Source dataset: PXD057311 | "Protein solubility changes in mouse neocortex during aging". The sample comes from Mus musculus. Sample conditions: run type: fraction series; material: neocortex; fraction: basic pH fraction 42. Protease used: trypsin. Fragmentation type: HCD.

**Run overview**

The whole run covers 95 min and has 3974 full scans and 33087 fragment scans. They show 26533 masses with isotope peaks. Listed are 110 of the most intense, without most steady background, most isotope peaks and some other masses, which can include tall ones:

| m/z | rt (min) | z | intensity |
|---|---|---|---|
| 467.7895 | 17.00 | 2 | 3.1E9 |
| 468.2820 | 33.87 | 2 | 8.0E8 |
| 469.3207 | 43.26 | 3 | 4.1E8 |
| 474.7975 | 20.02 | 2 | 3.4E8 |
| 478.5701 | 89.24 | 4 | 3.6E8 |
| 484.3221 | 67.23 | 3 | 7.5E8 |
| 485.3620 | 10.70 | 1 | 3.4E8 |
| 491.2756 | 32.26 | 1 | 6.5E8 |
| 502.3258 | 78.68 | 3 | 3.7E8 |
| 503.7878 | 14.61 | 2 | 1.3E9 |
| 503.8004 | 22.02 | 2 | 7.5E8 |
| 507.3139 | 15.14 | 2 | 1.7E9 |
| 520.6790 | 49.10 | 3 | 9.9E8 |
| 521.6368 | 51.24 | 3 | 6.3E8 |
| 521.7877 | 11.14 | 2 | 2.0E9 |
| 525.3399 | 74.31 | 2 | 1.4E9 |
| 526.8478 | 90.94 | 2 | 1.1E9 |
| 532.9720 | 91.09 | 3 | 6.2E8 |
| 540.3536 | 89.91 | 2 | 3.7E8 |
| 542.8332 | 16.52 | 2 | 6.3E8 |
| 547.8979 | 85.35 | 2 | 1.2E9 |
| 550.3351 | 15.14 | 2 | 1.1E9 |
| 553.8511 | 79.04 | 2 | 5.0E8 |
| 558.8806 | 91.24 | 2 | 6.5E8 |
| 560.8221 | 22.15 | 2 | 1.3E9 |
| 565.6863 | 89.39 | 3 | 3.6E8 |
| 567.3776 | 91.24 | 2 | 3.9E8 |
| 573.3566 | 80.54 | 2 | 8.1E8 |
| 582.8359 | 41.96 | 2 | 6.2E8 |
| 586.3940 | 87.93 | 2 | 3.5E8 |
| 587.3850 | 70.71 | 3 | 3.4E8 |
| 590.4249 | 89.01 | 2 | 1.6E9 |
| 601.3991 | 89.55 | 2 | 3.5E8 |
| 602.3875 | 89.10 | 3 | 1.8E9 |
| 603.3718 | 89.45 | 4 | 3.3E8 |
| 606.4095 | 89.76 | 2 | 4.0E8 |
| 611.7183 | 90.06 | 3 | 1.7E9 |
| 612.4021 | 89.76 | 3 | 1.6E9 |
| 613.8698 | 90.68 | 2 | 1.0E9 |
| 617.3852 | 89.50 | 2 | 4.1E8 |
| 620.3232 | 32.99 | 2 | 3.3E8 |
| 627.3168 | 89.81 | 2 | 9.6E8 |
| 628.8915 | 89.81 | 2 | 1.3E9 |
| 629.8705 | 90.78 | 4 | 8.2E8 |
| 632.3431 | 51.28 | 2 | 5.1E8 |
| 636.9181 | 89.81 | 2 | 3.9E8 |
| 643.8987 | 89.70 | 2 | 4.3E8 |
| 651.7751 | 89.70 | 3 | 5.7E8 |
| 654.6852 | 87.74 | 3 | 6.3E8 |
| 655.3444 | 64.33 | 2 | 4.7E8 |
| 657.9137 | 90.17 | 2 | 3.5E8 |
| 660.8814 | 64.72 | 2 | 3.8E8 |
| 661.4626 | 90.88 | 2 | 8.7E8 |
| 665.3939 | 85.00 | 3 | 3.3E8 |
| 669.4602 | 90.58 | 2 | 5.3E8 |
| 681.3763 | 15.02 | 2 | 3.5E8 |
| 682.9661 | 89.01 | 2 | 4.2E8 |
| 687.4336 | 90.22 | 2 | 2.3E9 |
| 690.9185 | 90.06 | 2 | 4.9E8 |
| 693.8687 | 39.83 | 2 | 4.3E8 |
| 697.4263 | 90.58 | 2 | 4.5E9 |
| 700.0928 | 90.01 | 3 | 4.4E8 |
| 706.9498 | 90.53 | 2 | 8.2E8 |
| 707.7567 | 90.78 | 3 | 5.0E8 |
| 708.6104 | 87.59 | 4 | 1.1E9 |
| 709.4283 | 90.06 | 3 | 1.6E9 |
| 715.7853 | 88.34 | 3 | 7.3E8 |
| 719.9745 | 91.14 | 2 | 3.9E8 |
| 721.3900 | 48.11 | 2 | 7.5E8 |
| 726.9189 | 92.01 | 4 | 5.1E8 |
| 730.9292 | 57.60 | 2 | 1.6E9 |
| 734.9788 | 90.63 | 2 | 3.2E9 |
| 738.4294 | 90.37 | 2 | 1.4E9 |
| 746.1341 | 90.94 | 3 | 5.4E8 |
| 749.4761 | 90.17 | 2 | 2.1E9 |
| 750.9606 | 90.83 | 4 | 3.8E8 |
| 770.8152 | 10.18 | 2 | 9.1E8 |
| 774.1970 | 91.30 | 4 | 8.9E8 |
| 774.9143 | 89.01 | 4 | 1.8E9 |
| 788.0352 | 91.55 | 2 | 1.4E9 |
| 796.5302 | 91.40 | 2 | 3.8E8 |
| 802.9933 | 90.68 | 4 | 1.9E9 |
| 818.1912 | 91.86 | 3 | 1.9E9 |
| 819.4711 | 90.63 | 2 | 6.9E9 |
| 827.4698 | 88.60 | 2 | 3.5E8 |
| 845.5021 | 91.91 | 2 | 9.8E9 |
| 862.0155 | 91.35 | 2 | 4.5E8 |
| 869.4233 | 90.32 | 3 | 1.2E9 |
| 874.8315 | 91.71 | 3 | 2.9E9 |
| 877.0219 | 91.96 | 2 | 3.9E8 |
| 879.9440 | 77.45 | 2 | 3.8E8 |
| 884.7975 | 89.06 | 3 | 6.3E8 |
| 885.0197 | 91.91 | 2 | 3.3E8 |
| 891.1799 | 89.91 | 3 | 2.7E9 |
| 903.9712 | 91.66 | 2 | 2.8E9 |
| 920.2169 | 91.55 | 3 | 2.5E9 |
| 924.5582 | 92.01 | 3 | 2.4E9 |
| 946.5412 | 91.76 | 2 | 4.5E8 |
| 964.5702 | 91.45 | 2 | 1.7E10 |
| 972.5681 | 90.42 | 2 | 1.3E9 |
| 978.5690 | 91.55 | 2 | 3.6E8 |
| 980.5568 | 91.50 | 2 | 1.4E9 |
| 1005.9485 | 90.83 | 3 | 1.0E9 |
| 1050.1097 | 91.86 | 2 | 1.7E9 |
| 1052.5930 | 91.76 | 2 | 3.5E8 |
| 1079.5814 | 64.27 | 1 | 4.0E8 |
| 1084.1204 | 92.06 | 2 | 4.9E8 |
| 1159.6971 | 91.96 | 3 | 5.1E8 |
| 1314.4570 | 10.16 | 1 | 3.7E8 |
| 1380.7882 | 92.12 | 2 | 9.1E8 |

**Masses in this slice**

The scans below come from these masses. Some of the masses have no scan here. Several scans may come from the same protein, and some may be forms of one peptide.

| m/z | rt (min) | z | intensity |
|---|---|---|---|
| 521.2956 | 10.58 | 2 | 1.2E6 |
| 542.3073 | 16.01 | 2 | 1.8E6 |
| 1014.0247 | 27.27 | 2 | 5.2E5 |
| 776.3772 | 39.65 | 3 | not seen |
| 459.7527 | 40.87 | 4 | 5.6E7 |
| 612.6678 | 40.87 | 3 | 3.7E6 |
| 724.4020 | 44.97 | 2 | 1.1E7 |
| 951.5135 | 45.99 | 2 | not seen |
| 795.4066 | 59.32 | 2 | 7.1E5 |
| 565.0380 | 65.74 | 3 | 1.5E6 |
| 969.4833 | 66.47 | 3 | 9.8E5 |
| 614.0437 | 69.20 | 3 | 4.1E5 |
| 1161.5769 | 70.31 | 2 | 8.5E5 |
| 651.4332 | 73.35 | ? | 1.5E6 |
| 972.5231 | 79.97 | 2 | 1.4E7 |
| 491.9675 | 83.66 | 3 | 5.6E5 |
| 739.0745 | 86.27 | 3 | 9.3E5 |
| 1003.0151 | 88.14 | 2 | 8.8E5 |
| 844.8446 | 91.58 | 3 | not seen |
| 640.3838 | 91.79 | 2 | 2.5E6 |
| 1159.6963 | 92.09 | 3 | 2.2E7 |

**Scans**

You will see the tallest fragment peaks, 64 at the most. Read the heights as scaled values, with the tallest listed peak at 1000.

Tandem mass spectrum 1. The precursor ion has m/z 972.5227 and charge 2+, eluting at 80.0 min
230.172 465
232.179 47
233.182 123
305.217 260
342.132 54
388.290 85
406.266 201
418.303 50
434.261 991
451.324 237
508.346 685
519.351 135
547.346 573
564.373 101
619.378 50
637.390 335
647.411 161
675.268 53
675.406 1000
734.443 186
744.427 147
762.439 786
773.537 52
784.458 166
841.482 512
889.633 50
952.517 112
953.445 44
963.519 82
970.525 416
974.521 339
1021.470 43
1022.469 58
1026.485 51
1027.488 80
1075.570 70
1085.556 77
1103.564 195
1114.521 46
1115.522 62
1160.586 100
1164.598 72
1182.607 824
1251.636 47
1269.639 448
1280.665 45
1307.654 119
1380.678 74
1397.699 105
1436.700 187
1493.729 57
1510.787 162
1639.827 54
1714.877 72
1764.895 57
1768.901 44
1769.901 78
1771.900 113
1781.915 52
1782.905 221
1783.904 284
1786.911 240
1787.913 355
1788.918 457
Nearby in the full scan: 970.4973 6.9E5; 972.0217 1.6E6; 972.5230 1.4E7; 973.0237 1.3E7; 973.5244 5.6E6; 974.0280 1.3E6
Assignments:
m/z 451.324: y(1)
m/z 508.346: y(2)
m/z 637.390: y(3)
m/z 784.458: y(4)
m/z 841.482: y(5)
m/z 970.525: y(6)
m/z 1085.556: y(7)
m/z 1182.607: y(8)
m/z 1269.639: y(9)
m/z 1397.699: y(10)
m/z 1510.787: y(11)
m/z 434.261: b(1)
m/z 547.346: b(2)
m/z 675.406: b(3)
m/z 762.439: b(4)
m/z 974.521: b(6)
m/z 1103.564: b(7)
m/z 1160.586: b(8)
m/z 1307.654: b(9)
m/z 1436.700: b(10)
m/z 1493.729: b(11)
m/z 619.378: y(3)-H2O
m/z 952.517: y(6)-H2O
m/z 1164.598: y(8)-H2O
m/z 1251.636: y(9)-H2O
m/z 1380.678: y(10)-NH3
m/z 744.427: b(4)-H2O
m/z 406.266: a(1)
m/z 519.351: a(2)
m/z 647.411: a(3)
m/z 734.443: a(4)
m/z 1075.570: a(7)
m/z 963.519: precursor-H2O++
m/z 342.132: int(PDE)
m/z 675.268: int(PDEGFE)
m/z 305.217: cleaved tag
ID: [TMTpro]-ELQSPDEGFEGK[TMTpro] [99%]
Source protein: Glutamate carboxypeptidase 2 (Folh1, O35409)

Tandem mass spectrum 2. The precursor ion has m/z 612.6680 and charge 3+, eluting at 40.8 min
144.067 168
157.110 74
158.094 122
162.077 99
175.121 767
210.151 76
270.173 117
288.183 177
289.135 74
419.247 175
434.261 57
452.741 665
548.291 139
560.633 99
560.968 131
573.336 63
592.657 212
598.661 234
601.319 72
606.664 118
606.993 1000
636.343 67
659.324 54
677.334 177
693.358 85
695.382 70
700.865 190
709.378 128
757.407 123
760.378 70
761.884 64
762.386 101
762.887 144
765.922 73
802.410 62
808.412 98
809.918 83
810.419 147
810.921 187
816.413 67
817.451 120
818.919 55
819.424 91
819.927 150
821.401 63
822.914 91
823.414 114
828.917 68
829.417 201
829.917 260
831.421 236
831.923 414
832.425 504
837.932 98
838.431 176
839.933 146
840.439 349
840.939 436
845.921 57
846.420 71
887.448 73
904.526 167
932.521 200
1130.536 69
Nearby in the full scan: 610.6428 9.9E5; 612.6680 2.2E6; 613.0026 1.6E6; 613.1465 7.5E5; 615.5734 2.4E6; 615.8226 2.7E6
Assignments:
m/z 175.121: y(1)
m/z 419.247: y(3)
m/z 548.291: y(4)
m/z 677.334: y(5)
m/z 452.741: y(7)++
m/z 434.261: b(1)
m/z 932.521: b(5)
m/z 709.378: b(9)++
m/z 765.922: b(10)++
m/z 157.110: y(1)-H2O
m/z 158.094: y(1)-NH3
m/z 289.135: y(2)-NH3
m/z 659.324: y(5)-H2O
m/z 816.413: y(6)-NH3
m/z 887.448: y(7)-NH3
m/z 1130.536: y(9)-NH3
m/z 693.358: y(11)-NH3++
m/z 573.336: b(2)-NH3
m/z 636.343: b(8)-NH3++
m/z 700.865: b(9)-NH3++
m/z 757.407: b(10)-NH3++
m/z 904.526: a(5)
m/z 606.664: precursor-H2O+++
m/z 606.993: precursor-NH3+++
ID: [TMTpro]-ERVNEAREELMR [99%]
Source protein: ADP-ribosylation factor 1 (Arf1, P84078) (or a close relative)

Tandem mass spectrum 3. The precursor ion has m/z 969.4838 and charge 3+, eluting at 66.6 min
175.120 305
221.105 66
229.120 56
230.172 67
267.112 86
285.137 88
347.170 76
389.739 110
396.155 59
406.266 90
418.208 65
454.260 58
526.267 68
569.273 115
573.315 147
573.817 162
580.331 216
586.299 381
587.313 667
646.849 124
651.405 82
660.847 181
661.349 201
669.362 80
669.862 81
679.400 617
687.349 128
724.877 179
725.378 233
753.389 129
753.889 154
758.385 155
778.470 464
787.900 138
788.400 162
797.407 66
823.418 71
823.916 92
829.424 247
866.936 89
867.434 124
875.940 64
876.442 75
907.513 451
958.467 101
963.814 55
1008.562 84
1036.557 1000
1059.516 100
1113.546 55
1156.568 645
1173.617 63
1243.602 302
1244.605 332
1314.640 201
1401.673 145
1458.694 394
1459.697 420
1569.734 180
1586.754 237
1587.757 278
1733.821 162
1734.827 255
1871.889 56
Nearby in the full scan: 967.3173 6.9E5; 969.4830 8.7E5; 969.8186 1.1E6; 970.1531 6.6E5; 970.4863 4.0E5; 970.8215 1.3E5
Assignments:
m/z 175.120: y(1)
m/z 347.170: y(3)
m/z 418.208: y(4)
m/z 586.299: y(6)
m/z 687.349: y(7)
m/z 758.385: y(8)
m/z 829.424: y(9)
m/z 958.467: y(10)
m/z 1059.516: y(11)
m/z 1156.568: y(12)
m/z 1243.602: y(13)
m/z 1314.640: y(14)
m/z 1401.673: y(15)
m/z 1458.694: y(16)
m/z 1586.754: y(17)
m/z 1733.821: y(18)
m/z 406.266: b(1)
m/z 580.331: b(3)
m/z 679.400: b(4)
m/z 778.470: b(5)
m/z 907.513: b(6)
m/z 1036.557: b(7)
m/z 1173.617: b(8)
m/z 587.313: b(8)++
m/z 660.847: b(9)++
m/z 724.877: b(10)++
m/z 753.389: b(11)++
m/z 875.940: b(14)++
m/z 569.273: y(6)-NH3
m/z 285.137: y(6)-NH3++
m/z 1569.734: y(17)-NH3
m/z 787.900: b(12)-H2O++
m/z 823.418: b(13)-H2O++
m/z 823.916: b(13)-NH3++
m/z 866.936: b(14)-H2O++
m/z 867.434: b(14)-NH3++
m/z 651.405: a(4)
m/z 1008.562: a(7)
m/z 963.814: precursor-NH3+++
m/z 229.120: int(VE)
m/z 267.112: int(EH)
m/z 396.155: int(EEH)
m/z 661.349: b(9)++ M+1
m/z 725.378: b(10)++ M+1
m/z 753.889: b(11)++ M+1
m/z 788.400: b(12)-H2O++ M+1
m/z 876.442: b(14)++ M+1
m/z 1244.605: y(13) M+1
m/z 1459.697: y(16) M+1
m/z 1587.757: y(17) M+1
m/z 1734.827: y(18) M+1
ID: [TMTpro]-TSSVVEEHFQGSASPTEAATPAAGDR [99%]
Source protein: Zinc finger ZZ-type and EF-hand domain-containing protein 1 (Zzef1, Q5SSH7)

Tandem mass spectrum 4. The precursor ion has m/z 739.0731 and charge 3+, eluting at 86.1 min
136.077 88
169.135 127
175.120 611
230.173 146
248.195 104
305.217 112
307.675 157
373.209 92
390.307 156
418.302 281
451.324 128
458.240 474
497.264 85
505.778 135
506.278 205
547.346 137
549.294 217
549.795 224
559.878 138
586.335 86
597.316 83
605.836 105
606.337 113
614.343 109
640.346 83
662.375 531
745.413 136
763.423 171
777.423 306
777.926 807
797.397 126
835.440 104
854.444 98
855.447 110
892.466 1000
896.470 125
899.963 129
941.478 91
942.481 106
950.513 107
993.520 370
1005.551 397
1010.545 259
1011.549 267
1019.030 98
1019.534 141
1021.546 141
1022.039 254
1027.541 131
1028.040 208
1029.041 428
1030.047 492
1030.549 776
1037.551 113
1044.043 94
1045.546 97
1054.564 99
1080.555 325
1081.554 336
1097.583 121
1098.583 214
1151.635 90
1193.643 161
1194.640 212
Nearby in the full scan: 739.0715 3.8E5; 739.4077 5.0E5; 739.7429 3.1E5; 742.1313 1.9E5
Assignments:
m/z 175.120: y(1)
m/z 458.240: y(4)
m/z 614.343: y(5)
m/z 307.675: y(5)++
m/z 1010.545: y(9)
m/z 505.778: y(9)++
m/z 1097.583: y(10)
m/z 549.294: y(10)++
m/z 605.836: y(11)++
m/z 777.423: y(14)++
m/z 418.302: b(1)
m/z 547.346: b(2)
m/z 662.375: b(3)
m/z 763.423: b(4)
m/z 892.466: b(5)
m/z 1005.551: b(6)
m/z 597.316: y(5)-NH3
m/z 797.397: y(7)-NH3
m/z 896.470: y(8)-NH3
m/z 993.520: y(9)-NH3
m/z 497.264: y(9)-NH3++
m/z 1080.555: y(10)-NH3
m/z 1193.643: y(11)-NH3
m/z 745.413: b(4)-H2O
m/z 390.307: a(1)
m/z 305.217: cleaved tag
m/z 549.795: y(10)++ M+1
m/z 606.337: y(11)++ M+1
m/z 1011.549: y(9) M+1
m/z 1081.554: y(10)-NH3 M+1
m/z 1194.640: y(11)-NH3 M+1
ID: [TMTpro]-IEDTEIISPVAERPGER [99%]
Source protein: Leukemia inhibitory factor receptor (Lifr, P42703)

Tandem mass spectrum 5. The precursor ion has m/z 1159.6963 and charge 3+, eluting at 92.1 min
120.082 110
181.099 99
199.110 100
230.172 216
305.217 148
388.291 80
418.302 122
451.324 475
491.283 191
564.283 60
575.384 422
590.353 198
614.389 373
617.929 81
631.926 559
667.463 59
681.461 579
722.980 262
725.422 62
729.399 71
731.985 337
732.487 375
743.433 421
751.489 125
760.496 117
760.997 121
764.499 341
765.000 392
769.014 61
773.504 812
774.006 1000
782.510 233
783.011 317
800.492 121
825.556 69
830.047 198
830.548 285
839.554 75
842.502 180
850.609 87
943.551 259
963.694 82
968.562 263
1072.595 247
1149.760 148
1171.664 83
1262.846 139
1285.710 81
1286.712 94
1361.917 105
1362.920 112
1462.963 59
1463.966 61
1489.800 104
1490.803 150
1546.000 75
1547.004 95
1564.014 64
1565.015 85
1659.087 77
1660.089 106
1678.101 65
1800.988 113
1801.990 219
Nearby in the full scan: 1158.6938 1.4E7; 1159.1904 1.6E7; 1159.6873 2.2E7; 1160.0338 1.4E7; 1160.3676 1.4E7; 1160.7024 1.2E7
Assignments:
m/z 451.324: y(1)
m/z 614.389: y(2)
m/z 743.433: y(3)
m/z 842.502: y(4)
m/z 943.551: y(5)
m/z 1072.595: y(6)
m/z 1171.664: y(7)
m/z 1285.710: y(8)
m/z 1489.800: y(10)
m/z 1800.988: y(13)
m/z 418.302: b(1)
m/z 850.609: b(2)
m/z 963.694: b(3)
m/z 1149.760: b(5)
m/z 575.384: b(5)++
m/z 1262.846: b(6)
m/z 631.926: b(6)++
m/z 1361.917: b(7)
m/z 681.461: b(7)++
m/z 1462.963: b(8)
m/z 731.985: b(8)++
m/z 1564.014: b(9)
m/z 782.510: b(9)++
m/z 725.422: y(3)-H2O
m/z 722.980: b(8)-H2O++
m/z 1546.000: b(9)-H2O
m/z 773.504: b(9)-H2O++
m/z 1659.087: b(10)-H2O
m/z 830.047: b(10)-H2O++
m/z 181.099: int(PT-H2O)
m/z 199.110: int(PT)
m/z 120.082: imm(F)
m/z 305.217: cleaved tag
m/z 732.487: b(8)++ M+1
m/z 774.006: b(9)-H2O++ M+1
m/z 783.011: b(9)++ M+1
m/z 830.548: b(10)-H2O++ M+1
m/z 1286.712: y(8) M+1
m/z 1362.920: b(7) M+1
m/z 1463.966: b(8) M+1
m/z 1490.803: y(10) M+1
m/z 1547.004: b(9)-H2O M+1
m/z 1565.015: b(9) M+1
m/z 1660.089: b(10)-H2O M+1
m/z 1801.990: y(13) M+1
ID: [TMTpro]-LK[TMTpro]LGEIVTTIPTIGFNVETVEYK[TMTpro] [99%]
Source protein: ADP-ribosylation factor 1 (Arf1, P84078) (or a close relative)

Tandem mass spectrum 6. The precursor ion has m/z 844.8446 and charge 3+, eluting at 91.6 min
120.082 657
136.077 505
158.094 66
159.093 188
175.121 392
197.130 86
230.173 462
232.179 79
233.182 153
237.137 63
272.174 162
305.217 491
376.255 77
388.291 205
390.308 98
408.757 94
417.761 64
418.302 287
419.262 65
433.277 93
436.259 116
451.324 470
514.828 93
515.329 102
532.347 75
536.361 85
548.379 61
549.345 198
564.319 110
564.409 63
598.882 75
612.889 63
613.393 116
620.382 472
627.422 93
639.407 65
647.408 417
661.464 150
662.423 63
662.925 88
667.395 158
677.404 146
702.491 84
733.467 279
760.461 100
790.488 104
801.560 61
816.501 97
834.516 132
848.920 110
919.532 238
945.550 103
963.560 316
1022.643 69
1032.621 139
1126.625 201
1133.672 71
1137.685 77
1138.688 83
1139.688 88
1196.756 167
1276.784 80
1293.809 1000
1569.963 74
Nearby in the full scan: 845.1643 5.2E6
Assignments:
m/z 175.121: y(1)
m/z 272.174: y(2)
m/z 667.395: y(6)
m/z 1196.756: y(8)
m/z 598.882: y(8)++
m/z 1293.809: y(9)
m/z 647.408: y(9)++
m/z 1569.963: y(11)
m/z 418.302: b(1)
m/z 549.345: b(2)
m/z 620.382: b(3)
m/z 733.467: b(4)
m/z 834.516: b(5)
m/z 963.560: b(6)
m/z 1126.625: b(7)
m/z 158.094: y(1)-NH3
m/z 1276.784: y(9)-NH3
m/z 816.501: b(5)-H2O
m/z 945.550: b(6)-H2O
m/z 390.308: a(1)
m/z 627.422: int(PPK[TMTpro])
m/z 136.077: imm(Y)
m/z 305.217: cleaved tag
ID: [TMTpro]-LMAITEYIPPK[TMTpro]PAINPR [99%]
Source protein: Large ribosomal subunit protein uL10m (Mrpl10, Q3TBW2)

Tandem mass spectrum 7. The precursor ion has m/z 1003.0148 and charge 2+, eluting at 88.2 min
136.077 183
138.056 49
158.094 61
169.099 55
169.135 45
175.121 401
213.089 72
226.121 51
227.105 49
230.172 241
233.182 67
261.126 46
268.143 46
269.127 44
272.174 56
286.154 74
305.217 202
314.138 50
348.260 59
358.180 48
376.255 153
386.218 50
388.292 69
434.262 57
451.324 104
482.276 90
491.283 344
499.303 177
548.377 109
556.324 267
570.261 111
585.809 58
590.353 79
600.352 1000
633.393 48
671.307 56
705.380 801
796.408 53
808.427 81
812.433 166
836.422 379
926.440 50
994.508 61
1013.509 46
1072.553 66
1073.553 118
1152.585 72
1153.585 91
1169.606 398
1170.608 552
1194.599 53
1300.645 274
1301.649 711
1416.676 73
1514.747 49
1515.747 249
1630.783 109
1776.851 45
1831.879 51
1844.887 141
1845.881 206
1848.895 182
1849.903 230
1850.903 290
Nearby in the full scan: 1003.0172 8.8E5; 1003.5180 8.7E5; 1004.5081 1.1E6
Assignments:
m/z 175.121: y(1)
m/z 499.303: y(4)
m/z 600.352: y(5)
m/z 812.433: y(7)
m/z 1072.553: y(9)
m/z 1169.606: y(10)
m/z 1300.645: y(11)
m/z 1514.747: y(13)
m/z 376.255: b(1)
m/z 491.283: b(2)
m/z 590.353: b(3)
m/z 705.380: b(4)
m/z 836.422: b(5)
m/z 158.094: y(1)-NH3
m/z 286.154: y(2)-NH3
m/z 482.276: y(4)-NH3
m/z 1152.585: y(10)-NH3
m/z 348.260: a(1)
m/z 808.427: a(5)
m/z 994.508: precursor-NH3++
m/z 213.089: int(PD)
m/z 261.126: int(PY)
m/z 314.138: int(PDT)
m/z 358.180: int(PPY)
m/z 570.261: int(PPYPD)
m/z 671.307: int(PPYPDT)
m/z 136.077: imm(Y)
m/z 305.217: cleaved tag
m/z 1153.585: y(10)-NH3 M+1
m/z 1170.608: y(10) M+1
ID: [TMTpro]-ADVDMPPYPDTPVQR [99%]
Source protein: Tudor domain-containing protein 7 (Tdrd7, Q8K1H1)

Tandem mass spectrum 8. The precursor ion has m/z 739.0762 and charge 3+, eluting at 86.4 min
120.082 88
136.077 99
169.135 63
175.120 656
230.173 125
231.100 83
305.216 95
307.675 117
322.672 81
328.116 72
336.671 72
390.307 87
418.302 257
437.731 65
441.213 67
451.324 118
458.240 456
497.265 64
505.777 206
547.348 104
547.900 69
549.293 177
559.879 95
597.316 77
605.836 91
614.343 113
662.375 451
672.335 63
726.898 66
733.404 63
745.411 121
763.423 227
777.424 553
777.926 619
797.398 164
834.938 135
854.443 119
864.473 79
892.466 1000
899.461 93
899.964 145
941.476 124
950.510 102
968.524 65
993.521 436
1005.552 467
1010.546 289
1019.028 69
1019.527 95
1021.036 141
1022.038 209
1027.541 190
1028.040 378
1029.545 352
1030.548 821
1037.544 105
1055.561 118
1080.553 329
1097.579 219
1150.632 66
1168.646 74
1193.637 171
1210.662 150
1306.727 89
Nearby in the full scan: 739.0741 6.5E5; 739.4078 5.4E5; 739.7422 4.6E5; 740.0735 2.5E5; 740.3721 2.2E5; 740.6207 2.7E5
Same precursor as scan 4 and at about the same time. Shared peaks include scan 4's y(5), y(5)++, y(9), y(9)++, y(10), y(10)++, y(11)++ and y(14)++.
Assignments:
m/z 175.120: y(1)
m/z 458.240: y(4)
m/z 614.343: y(5)
m/z 307.675: y(5)++
m/z 1010.546: y(9)
m/z 505.777: y(9)++
m/z 1097.579: y(10)
m/z 549.293: y(10)++
m/z 1210.662: y(11)
m/z 605.836: y(11)++
m/z 726.898: y(13)++
m/z 777.424: y(14)++
m/z 834.938: y(15)++
m/z 899.461: y(16)++
m/z 418.302: b(1)
m/z 547.348: b(2)
m/z 662.375: b(3)
m/z 763.423: b(4)
m/z 892.466: b(5)
m/z 1005.552: b(6)
m/z 441.213: y(4)-NH3
m/z 597.316: y(5)-NH3
m/z 797.398: y(7)-NH3
m/z 993.521: y(9)-NH3
m/z 497.265: y(9)-NH3++
m/z 1080.553: y(10)-NH3
m/z 1193.637: y(11)-NH3
m/z 1306.727: y(12)-NH3
m/z 745.411: b(4)-H2O
m/z 390.307: a(1)
m/z 864.473: a(5)
m/z 733.404: precursor-NH3+++
m/z 231.100: int(TE)
m/z 305.216: cleaved tag
m/z 777.926: y(14)++ M+1
m/z 899.964: y(16)++ M+1
ID: [TMTpro]-IEDTEIISPVAERPGER [99%]
Source protein: Leukemia inhibitory factor receptor (Lifr, P42703)

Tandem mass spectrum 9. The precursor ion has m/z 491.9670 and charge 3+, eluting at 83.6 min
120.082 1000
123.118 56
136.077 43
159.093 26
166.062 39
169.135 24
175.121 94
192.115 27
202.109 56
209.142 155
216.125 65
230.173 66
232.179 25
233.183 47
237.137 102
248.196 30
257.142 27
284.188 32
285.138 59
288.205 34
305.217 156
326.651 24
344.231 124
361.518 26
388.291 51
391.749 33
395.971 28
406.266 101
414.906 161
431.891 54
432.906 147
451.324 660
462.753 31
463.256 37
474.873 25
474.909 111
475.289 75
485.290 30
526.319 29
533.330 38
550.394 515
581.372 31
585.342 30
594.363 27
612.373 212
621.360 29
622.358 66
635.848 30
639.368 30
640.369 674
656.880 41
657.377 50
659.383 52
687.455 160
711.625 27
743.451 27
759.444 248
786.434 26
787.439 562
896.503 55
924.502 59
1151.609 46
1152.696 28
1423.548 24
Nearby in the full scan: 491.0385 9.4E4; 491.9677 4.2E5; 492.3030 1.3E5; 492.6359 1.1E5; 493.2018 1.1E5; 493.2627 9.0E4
Assignments:
m/z 451.324: y(1)
m/z 550.394: y(2)
m/z 687.455: y(3)
m/z 344.231: y(3)++
m/z 406.266: b(1)
m/z 640.369: b(3)
m/z 787.439: b(4)
m/z 924.502: b(5)
m/z 462.753: b(5)++
m/z 475.289: b(2)-H2O
m/z 622.358: b(3)-H2O
m/z 612.373: a(3)
m/z 759.444: a(4)
m/z 896.503: a(5)
m/z 209.142: int(HV-CO)
m/z 237.137: int(HV)
m/z 257.142: int(FH-CO)
m/z 285.138: int(FH)
m/z 120.082: imm(F)
m/z 305.217: cleaved tag
m/z 463.256: b(5)++ M+1
ID: [TMTpro]-TSFFHVK[TMTpro] [99%]
Source protein: AP-2 complex subunit mu (Ap2m1, P84091)

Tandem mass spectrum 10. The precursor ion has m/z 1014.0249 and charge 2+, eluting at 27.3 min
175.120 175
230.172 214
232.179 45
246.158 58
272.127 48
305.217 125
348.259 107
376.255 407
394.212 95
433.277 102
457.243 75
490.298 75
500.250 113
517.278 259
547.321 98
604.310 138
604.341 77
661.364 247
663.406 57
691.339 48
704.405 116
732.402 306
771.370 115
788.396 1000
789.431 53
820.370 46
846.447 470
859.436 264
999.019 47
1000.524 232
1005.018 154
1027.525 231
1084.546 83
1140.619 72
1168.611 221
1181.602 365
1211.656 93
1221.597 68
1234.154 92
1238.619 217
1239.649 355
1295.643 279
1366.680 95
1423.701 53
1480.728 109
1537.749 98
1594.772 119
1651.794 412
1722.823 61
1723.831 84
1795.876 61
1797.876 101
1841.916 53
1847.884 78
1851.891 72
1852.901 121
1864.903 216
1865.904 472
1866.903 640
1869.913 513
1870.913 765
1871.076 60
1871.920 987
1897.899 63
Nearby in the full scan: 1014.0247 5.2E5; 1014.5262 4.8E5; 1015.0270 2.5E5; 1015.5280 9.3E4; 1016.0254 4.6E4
Assignments:
m/z 175.120: y(1)
m/z 246.158: y(2)
m/z 517.278: y(5)
m/z 604.310: y(6)
m/z 691.339: y(7)
m/z 788.396: y(8)
m/z 859.436: y(9)
m/z 1027.525: y(11)
m/z 1084.546: y(12)
m/z 1181.602: y(13)
m/z 1238.619: y(14)
m/z 1295.643: y(15)
m/z 1366.680: y(16)
m/z 1423.701: y(17)
m/z 1480.728: y(18)
m/z 1537.749: y(19)
m/z 1594.772: y(20)
m/z 1651.794: y(21)
m/z 376.255: b(1)
m/z 433.277: b(2)
m/z 490.298: b(3)
m/z 547.321: b(4)
m/z 604.341: b(5)
m/z 661.364: b(6)
m/z 732.402: b(7)
m/z 789.431: b(8)
m/z 846.447: b(9)
m/z 1000.524: b(11)
m/z 1168.611: b(13)
m/z 1239.649: b(14)
m/z 500.250: y(5)-NH3
m/z 771.370: y(8)-NH3
m/z 1221.597: y(14)-NH3
m/z 348.259: a(1)
m/z 704.405: a(7)
m/z 1140.619: a(13)
m/z 1211.656: a(14)
m/z 1005.018: precursor-H2O++
m/z 272.127: int(PSS)
m/z 394.212: int(PGPAA)
m/z 305.217: cleaved tag
ID: [TMTpro]-AGGGGGAGGPGPAAPSSPSSAR [99%]
Source protein: ubiquitinyl hydrolase 1 (Usp31, E9Q6Y8)

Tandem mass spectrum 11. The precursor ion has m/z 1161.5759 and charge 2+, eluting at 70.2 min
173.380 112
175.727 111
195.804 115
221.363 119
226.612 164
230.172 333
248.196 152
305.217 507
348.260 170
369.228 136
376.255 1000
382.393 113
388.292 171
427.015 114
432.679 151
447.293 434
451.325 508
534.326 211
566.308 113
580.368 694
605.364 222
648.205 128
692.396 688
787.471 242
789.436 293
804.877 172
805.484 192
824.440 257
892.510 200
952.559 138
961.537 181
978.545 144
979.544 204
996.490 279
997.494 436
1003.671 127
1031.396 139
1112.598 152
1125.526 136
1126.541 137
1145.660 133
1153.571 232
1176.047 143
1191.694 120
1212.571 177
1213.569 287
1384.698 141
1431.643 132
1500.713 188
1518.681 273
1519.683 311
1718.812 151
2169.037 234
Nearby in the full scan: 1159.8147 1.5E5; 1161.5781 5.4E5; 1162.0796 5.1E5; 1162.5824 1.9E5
Assignments:
m/z 451.325: y(1)
m/z 580.368: y(2)
m/z 824.440: y(4)
m/z 996.490: y(6)
m/z 1125.526: y(7)
m/z 1212.571: y(8)
m/z 376.255: b(1)
m/z 447.293: b(2)
m/z 534.326: b(3)
m/z 605.364: b(4)
m/z 692.396: b(5)
m/z 805.484: b(6)
m/z 892.510: b(7)
m/z 979.544: b(8)
m/z 787.471: b(6)-H2O
m/z 961.537: b(8)-H2O
m/z 348.260: a(1)
m/z 305.217: cleaved tag
ID: [TMTpro]-AASASISSMSEGDEDEK[TMTpro] [99%]
Source protein: Choline-phosphate cytidylyltransferase B (Pcyt1b, Q811Q9)

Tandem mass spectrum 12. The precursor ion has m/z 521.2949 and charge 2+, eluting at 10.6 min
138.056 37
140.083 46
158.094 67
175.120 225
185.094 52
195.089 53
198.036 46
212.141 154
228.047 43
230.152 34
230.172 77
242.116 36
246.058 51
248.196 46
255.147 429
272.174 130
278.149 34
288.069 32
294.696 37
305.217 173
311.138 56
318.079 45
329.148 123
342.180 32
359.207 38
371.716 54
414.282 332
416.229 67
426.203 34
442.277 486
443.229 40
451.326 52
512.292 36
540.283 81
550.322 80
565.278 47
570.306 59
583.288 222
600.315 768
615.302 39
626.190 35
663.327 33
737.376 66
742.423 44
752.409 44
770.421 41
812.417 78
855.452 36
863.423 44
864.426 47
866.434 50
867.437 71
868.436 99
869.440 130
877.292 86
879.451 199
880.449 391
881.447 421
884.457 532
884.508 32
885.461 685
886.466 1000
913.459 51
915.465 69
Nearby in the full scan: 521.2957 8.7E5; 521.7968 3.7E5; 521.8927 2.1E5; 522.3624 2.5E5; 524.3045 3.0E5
Assignments:
m/z 175.120: y(1)
m/z 272.174: y(2)
m/z 359.207: y(3)
m/z 416.229: y(4)
m/z 600.315: y(6)
m/z 442.277: b(1)
m/z 770.421: b(5)
m/z 158.094: y(1)-NH3
m/z 255.147: y(2)-NH3
m/z 342.180: y(3)-NH3
m/z 583.288: y(6)-NH3
m/z 752.409: b(5)-H2O
m/z 414.282: a(1)
m/z 742.423: a(5)
m/z 512.292: precursor-H2O++
m/z 242.116: int(PSG)
m/z 329.148: int(PSGS)
m/z 426.203: int(PSGSP)
m/z 305.217: cleaved tag
ID: [TMTpro]-HPSGSPR [99%]
Source protein: Tau-tubulin kinase 1 (Ttbk1, Q6PCN3)

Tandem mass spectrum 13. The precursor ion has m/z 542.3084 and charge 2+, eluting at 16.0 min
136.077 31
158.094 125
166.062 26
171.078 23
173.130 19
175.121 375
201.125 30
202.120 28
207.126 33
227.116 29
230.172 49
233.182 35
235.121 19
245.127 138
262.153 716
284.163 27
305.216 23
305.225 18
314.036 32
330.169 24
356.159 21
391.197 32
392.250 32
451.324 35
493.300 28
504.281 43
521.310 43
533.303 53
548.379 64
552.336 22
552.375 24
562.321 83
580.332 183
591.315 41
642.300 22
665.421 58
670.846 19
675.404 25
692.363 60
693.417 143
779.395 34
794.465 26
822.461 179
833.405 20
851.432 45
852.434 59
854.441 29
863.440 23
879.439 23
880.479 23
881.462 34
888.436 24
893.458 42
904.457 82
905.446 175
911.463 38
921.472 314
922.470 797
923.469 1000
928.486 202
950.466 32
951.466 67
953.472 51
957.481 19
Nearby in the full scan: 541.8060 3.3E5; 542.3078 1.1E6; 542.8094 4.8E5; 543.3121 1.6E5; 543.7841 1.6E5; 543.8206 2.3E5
Assignments:
m/z 175.121: y(1)
m/z 262.153: y(2)
m/z 391.197: y(3)
m/z 504.281: y(4)
m/z 591.315: y(5)
m/z 692.363: y(6)
m/z 392.250: b(1)
m/z 493.300: b(2)
m/z 580.332: b(3)
m/z 693.417: b(4)
m/z 822.461: b(5)
m/z 158.094: y(1)-NH3
m/z 245.127: y(2)-NH3
m/z 562.321: b(3)-H2O
m/z 675.404: b(4)-H2O
m/z 552.336: a(3)
m/z 665.421: a(4)
m/z 794.465: a(5)
m/z 533.303: precursor-H2O++
m/z 330.169: int(SLE)
m/z 305.216: cleaved tag
ID: [TMTpro]-STSLESR [99%]
Source protein: Frmpd3 (Frmpd3, A0A3G0YW97)

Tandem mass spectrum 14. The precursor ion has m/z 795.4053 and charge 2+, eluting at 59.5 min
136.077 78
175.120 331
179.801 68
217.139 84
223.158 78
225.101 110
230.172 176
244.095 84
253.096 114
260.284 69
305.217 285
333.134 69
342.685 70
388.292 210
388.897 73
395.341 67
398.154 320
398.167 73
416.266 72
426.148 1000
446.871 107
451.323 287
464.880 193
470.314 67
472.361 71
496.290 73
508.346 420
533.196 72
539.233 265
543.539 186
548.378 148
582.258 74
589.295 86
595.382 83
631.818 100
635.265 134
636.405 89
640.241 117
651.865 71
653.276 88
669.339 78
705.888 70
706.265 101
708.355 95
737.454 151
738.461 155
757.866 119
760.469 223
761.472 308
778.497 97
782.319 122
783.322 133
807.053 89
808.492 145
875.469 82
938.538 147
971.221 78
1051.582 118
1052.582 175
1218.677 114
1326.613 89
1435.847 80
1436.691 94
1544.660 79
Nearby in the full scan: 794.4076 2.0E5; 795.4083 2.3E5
Assignments:
m/z 451.323: y(1)
m/z 508.346: y(2)
m/z 636.405: y(3)
m/z 737.454: y(4)
m/z 808.492: y(5)
m/z 1051.582: y(7)
m/z 426.148: b(3)
m/z 539.233: b(4)
m/z 653.276: b(5)
m/z 782.319: b(6)
m/z 635.265: b(5)-H2O
m/z 398.154: a(3)
m/z 305.217: cleaved tag
ID: [Acetyl]-MDHLNEATQGK[TMTpro] [99%]
Source protein: DNA-binding protein SATB1 (Satb1, Q60611)

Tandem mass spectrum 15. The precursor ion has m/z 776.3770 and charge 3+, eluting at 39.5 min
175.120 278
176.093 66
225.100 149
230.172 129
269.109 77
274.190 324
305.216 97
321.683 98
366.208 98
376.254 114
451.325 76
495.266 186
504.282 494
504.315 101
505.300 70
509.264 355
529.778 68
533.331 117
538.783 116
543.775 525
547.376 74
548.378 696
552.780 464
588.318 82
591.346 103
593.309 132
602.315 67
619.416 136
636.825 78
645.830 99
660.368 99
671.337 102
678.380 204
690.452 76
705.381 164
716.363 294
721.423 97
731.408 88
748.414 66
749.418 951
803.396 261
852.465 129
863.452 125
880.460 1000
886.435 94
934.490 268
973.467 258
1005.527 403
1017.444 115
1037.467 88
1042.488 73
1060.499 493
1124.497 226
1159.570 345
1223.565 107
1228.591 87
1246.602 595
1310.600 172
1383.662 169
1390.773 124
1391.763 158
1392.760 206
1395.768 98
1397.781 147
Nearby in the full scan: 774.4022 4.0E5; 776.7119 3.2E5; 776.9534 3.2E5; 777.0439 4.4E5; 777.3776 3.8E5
Assignments:
m/z 175.120: y(1)
m/z 274.190: y(2)
m/z 504.282: y(4)
m/z 716.363: y(6)
m/z 803.396: y(7)
m/z 1037.467: y(9)
m/z 1124.497: y(10)
m/z 1223.565: y(11)
m/z 1310.600: y(12)
m/z 376.254: b(1)
m/z 504.315: b(2)
m/z 591.346: b(3)
m/z 678.380: b(4)
m/z 749.418: b(5)
m/z 880.460: b(6)
m/z 509.264: b(7)++
m/z 552.780: b(8)++
m/z 602.315: b(9)++
m/z 645.830: b(10)++
m/z 886.435: y(8)-CH4SO
m/z 973.467: y(9)-CH4SO
m/z 1060.499: y(10)-CH4SO
m/z 1159.570: y(11)-CH4SO
m/z 1246.602: y(12)-CH4SO
m/z 1383.662: y(13)-CH4SO
m/z 660.368: b(4)-H2O
m/z 731.408: b(5)-H2O
m/z 543.775: b(8)-H2O++
m/z 593.309: b(9)-H2O++
m/z 636.825: b(10)-H2O++
m/z 721.423: a(5)
m/z 852.465: a(6)
m/z 225.100: int(HS)
m/z 269.109: int(MH)
m/z 305.216: cleaved tag
ID: [TMTpro]-AQSSAMHSVSSM[Oxidation]SPDTEVR [99%]
Source protein: Tyrosine-protein phosphatase non-receptor type 1 (Ptpn1, P35821)

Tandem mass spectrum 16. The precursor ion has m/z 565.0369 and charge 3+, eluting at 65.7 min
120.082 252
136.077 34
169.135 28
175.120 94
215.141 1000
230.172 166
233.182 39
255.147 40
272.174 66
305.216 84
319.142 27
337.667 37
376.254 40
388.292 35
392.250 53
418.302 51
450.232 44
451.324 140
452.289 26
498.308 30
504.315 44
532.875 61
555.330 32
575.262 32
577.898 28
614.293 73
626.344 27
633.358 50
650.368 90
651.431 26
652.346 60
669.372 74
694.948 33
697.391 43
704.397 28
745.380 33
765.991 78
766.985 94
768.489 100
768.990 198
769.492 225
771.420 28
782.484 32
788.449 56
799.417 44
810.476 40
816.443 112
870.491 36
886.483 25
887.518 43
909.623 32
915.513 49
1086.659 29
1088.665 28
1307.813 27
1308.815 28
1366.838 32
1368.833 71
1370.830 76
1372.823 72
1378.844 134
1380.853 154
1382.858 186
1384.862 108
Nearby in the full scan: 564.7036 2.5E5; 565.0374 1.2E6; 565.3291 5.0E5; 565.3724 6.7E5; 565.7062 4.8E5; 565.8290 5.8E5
Assignments:
m/z 451.324: y(1)
m/z 577.898: y(5)++
m/z 651.431: y(6)++
m/z 392.250: b(1)
m/z 697.391: b(4)
m/z 810.476: b(5)
m/z 782.484: a(5)
m/z 120.082: imm(F)
m/z 305.216: cleaved tag
ID: [TMTpro]-SFGTLK[TMTpro]K[TMTpro] [90%]
Source protein: Glutamate carboxypeptidase 2 (Folh1, O35409)

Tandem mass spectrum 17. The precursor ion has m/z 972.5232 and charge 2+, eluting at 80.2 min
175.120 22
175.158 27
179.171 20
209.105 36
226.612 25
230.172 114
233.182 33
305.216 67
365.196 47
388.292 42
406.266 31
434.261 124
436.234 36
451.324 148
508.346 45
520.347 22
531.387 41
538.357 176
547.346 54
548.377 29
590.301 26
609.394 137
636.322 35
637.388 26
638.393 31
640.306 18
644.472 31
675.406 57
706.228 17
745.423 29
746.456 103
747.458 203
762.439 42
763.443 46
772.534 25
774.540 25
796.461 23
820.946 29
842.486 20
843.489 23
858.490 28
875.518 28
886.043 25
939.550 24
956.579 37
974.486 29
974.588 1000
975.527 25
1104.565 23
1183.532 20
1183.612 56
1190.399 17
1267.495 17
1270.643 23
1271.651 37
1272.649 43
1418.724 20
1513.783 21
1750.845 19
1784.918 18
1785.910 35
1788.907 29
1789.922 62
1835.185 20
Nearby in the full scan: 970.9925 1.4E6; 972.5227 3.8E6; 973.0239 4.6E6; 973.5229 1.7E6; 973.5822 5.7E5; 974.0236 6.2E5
Same precursor as scan 1 and at about the same time. Shared peaks include scan 1's b(1), b(2), b(3), b(4), y(1), y(2) and y(3).
Assignments:
m/z 451.324: y(1)
m/z 508.346: y(2)
m/z 637.388: y(3)
m/z 434.261: b(1)
m/z 547.346: b(2)
m/z 675.406: b(3)
m/z 762.439: b(4)
m/z 406.266: a(1)
m/z 305.216: cleaved tag
ID: [TMTpro]-ELQSPDEGFEGK[TMTpro] [90%]
Source protein: Glutamate carboxypeptidase 2 (Folh1, O35409)

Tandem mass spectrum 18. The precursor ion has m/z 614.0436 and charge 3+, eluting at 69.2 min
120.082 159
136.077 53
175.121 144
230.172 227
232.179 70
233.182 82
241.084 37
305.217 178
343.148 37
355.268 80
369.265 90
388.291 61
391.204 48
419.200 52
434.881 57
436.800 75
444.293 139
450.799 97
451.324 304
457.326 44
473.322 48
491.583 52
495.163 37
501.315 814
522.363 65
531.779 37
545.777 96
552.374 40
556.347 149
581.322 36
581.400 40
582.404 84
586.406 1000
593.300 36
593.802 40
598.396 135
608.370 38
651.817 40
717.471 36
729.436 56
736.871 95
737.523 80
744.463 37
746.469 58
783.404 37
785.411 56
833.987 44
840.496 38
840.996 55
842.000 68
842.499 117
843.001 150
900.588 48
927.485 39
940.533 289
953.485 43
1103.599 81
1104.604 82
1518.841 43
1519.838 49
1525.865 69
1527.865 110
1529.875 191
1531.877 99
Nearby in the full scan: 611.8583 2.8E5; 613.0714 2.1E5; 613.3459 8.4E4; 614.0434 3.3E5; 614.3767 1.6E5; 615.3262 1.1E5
Assignments:
m/z 451.324: y(1)
m/z 598.396: y(2)
m/z 729.436: y(3)
m/z 940.533: y(5)
m/z 1103.599: y(6)
m/z 737.523: b(1)
m/z 369.265: b(1)++
m/z 900.588: b(2)
m/z 450.799: b(2)++
m/z 556.347: b(4)++
m/z 608.370: precursor-NH3+++
m/z 343.148: int(PNM)
m/z 120.082: imm(F)
m/z 136.077: imm(Y)
m/z 305.217: cleaved tag
m/z 1104.604: y(6) M+1
ID: [TMTpro]-K[TMTpro]YPNMFK[TMTpro] [99%]
Source protein: Putative adenosylhomocysteinase 3 (Ahcyl2, Q68FL4)

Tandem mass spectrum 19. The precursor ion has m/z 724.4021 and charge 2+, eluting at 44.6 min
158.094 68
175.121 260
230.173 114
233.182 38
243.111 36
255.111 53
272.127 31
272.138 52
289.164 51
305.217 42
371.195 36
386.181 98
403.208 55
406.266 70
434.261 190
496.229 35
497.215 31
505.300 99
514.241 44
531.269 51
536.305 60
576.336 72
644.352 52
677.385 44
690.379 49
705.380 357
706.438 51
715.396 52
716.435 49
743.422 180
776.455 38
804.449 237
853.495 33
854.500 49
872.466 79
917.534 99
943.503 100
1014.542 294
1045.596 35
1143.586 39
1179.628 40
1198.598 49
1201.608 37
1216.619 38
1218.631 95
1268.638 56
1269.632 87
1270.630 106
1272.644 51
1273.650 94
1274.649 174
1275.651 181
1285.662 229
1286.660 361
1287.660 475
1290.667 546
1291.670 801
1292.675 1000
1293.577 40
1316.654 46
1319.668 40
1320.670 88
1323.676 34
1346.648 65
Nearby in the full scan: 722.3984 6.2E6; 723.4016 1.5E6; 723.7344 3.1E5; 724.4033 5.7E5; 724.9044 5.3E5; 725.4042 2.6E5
Assignments:
m/z 175.121: y(1)
m/z 289.164: y(2)
m/z 403.208: y(3)
m/z 531.269: y(4)
m/z 644.352: y(5)
m/z 743.422: y(6)
m/z 872.466: y(7)
m/z 943.503: y(8)
m/z 1014.542: y(9)
m/z 434.261: b(1)
m/z 505.300: b(2)
m/z 576.336: b(3)
m/z 705.380: b(4)
m/z 804.449: b(5)
m/z 917.534: b(6)
m/z 1045.596: b(7)
m/z 158.094: y(1)-NH3
m/z 272.138: y(2)-NH3
m/z 386.181: y(3)-NH3
m/z 514.241: y(4)-NH3
m/z 406.266: a(1)
m/z 677.385: a(4)
m/z 776.455: a(5)
m/z 715.396: precursor-H2O++
m/z 272.127: int(AAE)
m/z 371.195: int(AAEV)
m/z 305.217: cleaved tag
ID: [TMTpro]-EAAEVLQNNR [99%]
Source protein: NEDD8-conjugating enzyme Ubc12 (Ube2m, P61082)

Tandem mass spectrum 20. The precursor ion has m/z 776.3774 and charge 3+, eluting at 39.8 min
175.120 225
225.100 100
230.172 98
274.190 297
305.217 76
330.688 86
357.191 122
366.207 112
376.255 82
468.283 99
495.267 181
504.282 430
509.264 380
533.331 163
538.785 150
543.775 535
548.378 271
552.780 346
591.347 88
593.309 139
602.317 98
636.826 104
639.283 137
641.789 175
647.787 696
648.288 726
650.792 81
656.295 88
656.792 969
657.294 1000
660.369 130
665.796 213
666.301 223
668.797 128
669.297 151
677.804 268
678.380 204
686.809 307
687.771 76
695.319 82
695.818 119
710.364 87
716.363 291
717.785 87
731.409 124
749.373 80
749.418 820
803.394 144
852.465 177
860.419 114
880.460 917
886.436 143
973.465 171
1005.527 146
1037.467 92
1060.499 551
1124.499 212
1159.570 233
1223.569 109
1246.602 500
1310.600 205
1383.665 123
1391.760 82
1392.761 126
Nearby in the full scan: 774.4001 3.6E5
The same precursor as scan 15 and at about the same time. Recurring here: that scan's y(2), y(4), y(6), y(7), y(9), y(10), y(11) and y(12).
Assignments:
m/z 175.120: y(1)
m/z 274.190: y(2)
m/z 504.282: y(4)
m/z 716.363: y(6)
m/z 803.394: y(7)
m/z 1037.467: y(9)
m/z 1124.499: y(10)
m/z 1223.569: y(11)
m/z 1310.600: y(12)
m/z 376.255: b(1)
m/z 591.347: b(3)
m/z 678.380: b(4)
m/z 749.418: b(5)
m/z 880.460: b(6)
m/z 509.264: b(7)++
m/z 552.780: b(8)++
m/z 602.317: b(9)++
m/z 886.436: y(8)-CH4SO
m/z 973.465: y(9)-CH4SO
m/z 1060.499: y(10)-CH4SO
m/z 1159.570: y(11)-CH4SO
m/z 1246.602: y(12)-CH4SO
m/z 1383.665: y(13)-CH4SO
m/z 660.369: b(4)-H2O
m/z 731.409: b(5)-H2O
m/z 543.775: b(8)-H2O++
m/z 593.309: b(9)-H2O++
m/z 636.826: b(10)-H2O++
m/z 852.465: a(6)
m/z 305.217: cleaved tag
ID: [TMTpro]-AQSSAMHSVSSM[Oxidation]SPDTEVR [99%]
Source protein: Tyrosine-protein phosphatase non-receptor type 1 (Ptpn1, P35821)

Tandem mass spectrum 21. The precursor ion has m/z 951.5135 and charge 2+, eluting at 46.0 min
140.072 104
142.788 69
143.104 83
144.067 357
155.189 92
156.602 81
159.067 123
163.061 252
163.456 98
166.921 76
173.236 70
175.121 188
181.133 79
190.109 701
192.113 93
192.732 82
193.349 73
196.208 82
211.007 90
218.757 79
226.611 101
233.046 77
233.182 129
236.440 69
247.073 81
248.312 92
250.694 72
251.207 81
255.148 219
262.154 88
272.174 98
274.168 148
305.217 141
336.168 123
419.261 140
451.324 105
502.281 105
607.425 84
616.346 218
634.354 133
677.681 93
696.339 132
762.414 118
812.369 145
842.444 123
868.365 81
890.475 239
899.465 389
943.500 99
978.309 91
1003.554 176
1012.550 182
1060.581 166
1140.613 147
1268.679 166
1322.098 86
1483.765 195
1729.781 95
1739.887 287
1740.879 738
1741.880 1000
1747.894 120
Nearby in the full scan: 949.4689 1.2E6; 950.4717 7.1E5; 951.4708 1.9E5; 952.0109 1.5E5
Assignments:
m/z 175.121: y(1)
m/z 272.174: y(2)
m/z 616.346: y(6)
m/z 842.444: y(8)
m/z 899.465: y(9)
m/z 1012.550: y(10)
m/z 1140.613: y(11)
m/z 1268.679: y(12)
m/z 1483.765: y(14)
m/z 419.261: b(1)
m/z 634.354: b(3)
m/z 762.414: b(4)
m/z 890.475: b(5)
m/z 1003.554: b(6)
m/z 1060.581: b(7)
m/z 255.148: y(2)-NH3
m/z 305.217: cleaved tag
ID: [TMTpro]-NSQQQLGPEVSASPR [99%]
Source protein: Frmpd3 (Frmpd3, A0A3G0YW97)

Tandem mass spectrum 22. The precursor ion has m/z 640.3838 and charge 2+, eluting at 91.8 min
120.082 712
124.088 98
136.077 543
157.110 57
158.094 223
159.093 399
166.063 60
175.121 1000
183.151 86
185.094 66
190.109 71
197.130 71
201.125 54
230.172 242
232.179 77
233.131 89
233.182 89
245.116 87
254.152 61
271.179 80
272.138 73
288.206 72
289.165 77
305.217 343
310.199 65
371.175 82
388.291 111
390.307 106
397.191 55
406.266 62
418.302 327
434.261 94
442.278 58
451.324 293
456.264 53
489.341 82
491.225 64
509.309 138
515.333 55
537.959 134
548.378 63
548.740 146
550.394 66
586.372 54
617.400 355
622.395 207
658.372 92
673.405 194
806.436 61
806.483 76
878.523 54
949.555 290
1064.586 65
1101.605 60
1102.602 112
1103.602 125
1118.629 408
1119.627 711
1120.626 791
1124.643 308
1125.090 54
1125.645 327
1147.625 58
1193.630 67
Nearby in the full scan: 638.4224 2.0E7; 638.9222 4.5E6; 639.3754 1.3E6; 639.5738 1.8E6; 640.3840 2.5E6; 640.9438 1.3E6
Assignments:
m/z 175.121: y(1)
m/z 288.206: y(2)
m/z 658.372: y(5)
m/z 509.309: b(2)
m/z 622.395: b(3)
m/z 806.483: b(5)
m/z 157.110: y(1)-H2O
m/z 158.094: y(1)-NH3
m/z 271.179: y(2)-NH3
m/z 371.175: int(PSW)
m/z 120.082: imm(F)
m/z 159.093: imm(W)
m/z 305.217: cleaved tag
ID: [TMTpro]-GFLPSWLR [95%]
Source protein: Mitochondrial uncoupling protein 4 (Slc25a27, Q9D6D0)

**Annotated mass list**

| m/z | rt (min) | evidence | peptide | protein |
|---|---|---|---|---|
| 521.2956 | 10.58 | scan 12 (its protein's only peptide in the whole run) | [TMTpro]-HPSGSPR | Ttbk1 (rests on one peptide) |
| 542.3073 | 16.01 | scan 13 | [TMTpro]-STSLESR | Frmpd3 |
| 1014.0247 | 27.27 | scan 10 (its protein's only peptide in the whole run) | [TMTpro]-AGGGGGAGGPGPAAPSSPSSAR | Usp31 (rests on one peptide) |
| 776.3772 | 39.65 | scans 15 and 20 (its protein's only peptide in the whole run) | [TMTpro]-AQSSAMHSVSSM[Oxidation]SPDTEVR | Ptpn1 (rests on one peptide) |
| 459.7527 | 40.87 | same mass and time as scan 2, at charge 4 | [TMTpro]-ERVNEAREELMR | Arf1 (or a close relative) |
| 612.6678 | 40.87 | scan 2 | [TMTpro]-ERVNEAREELMR | Arf1 (or a close relative) |
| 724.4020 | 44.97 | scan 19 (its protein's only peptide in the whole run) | [TMTpro]-EAAEVLQNNR | Ube2m (rests on one peptide) |
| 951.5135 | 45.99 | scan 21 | [TMTpro]-NSQQQLGPEVSASPR | Frmpd3 |
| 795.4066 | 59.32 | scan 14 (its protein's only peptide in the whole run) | [Acetyl]-MDHLNEATQGK[TMTpro] | Satb1 (rests on one peptide) |
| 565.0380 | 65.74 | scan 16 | [TMTpro]-SFGTLK[TMTpro]K[TMTpro] | Folh1 |
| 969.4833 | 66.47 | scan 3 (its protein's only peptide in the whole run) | [TMTpro]-TSSVVEEHFQGSASPTEAATPAAGDR | Zzef1 (rests on one peptide) |
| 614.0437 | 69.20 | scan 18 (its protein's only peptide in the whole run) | [TMTpro]-K[TMTpro]YPNMFK[TMTpro] | Ahcyl2 (rests on one peptide) |
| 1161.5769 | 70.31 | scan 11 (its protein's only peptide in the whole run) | [TMTpro]-AASASISSMSEGDEDEK[TMTpro] | Pcyt1b (rests on one peptide) |
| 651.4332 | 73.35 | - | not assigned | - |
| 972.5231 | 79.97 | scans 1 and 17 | [TMTpro]-ELQSPDEGFEGK[TMTpro] | Folh1 |
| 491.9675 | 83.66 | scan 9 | [TMTpro]-TSFFHVK[TMTpro] | Ap2m1 |
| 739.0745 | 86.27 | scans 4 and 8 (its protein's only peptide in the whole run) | [TMTpro]-IEDTEIISPVAERPGER | Lifr (rests on one peptide) |
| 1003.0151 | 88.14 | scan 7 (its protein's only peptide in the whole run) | [TMTpro]-ADVDMPPYPDTPVQR | Tdrd7 (rests on one peptide) |
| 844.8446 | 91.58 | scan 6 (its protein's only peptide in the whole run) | [TMTpro]-LMAITEYIPPK[TMTpro]PAINPR | Mrpl10 (rests on one peptide) |
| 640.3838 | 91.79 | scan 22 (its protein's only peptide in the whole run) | [TMTpro]-GFLPSWLR | Slc25a27 (rests on one peptide) |
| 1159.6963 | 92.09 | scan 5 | [TMTpro]-LK[TMTpro]LGEIVTTIPTIGFNVETVEYK[TMTpro] | Arf1 (or a close relative) |

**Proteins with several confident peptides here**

- Scans 1, 16 and 17: 2 peptides of Glutamate carboxypeptidase 2 (Folh1, O35409). These scans cover residues 403-409 and 482-493 of its 752 residues.
- Scans 2 and 5: 2 peptides of ADP-ribosylation factor 1 (Arf1, P84078). These scans cover residues 37-59 and 98-109 of its 181 residues. Each could also come from a close relative.
- Scans 13 and 21: 2 peptides of Frmpd3 (Frmpd3, A0A3G0YW97). These scans cover residues 1031-1045 and 1362-1368 of its 1777 residues.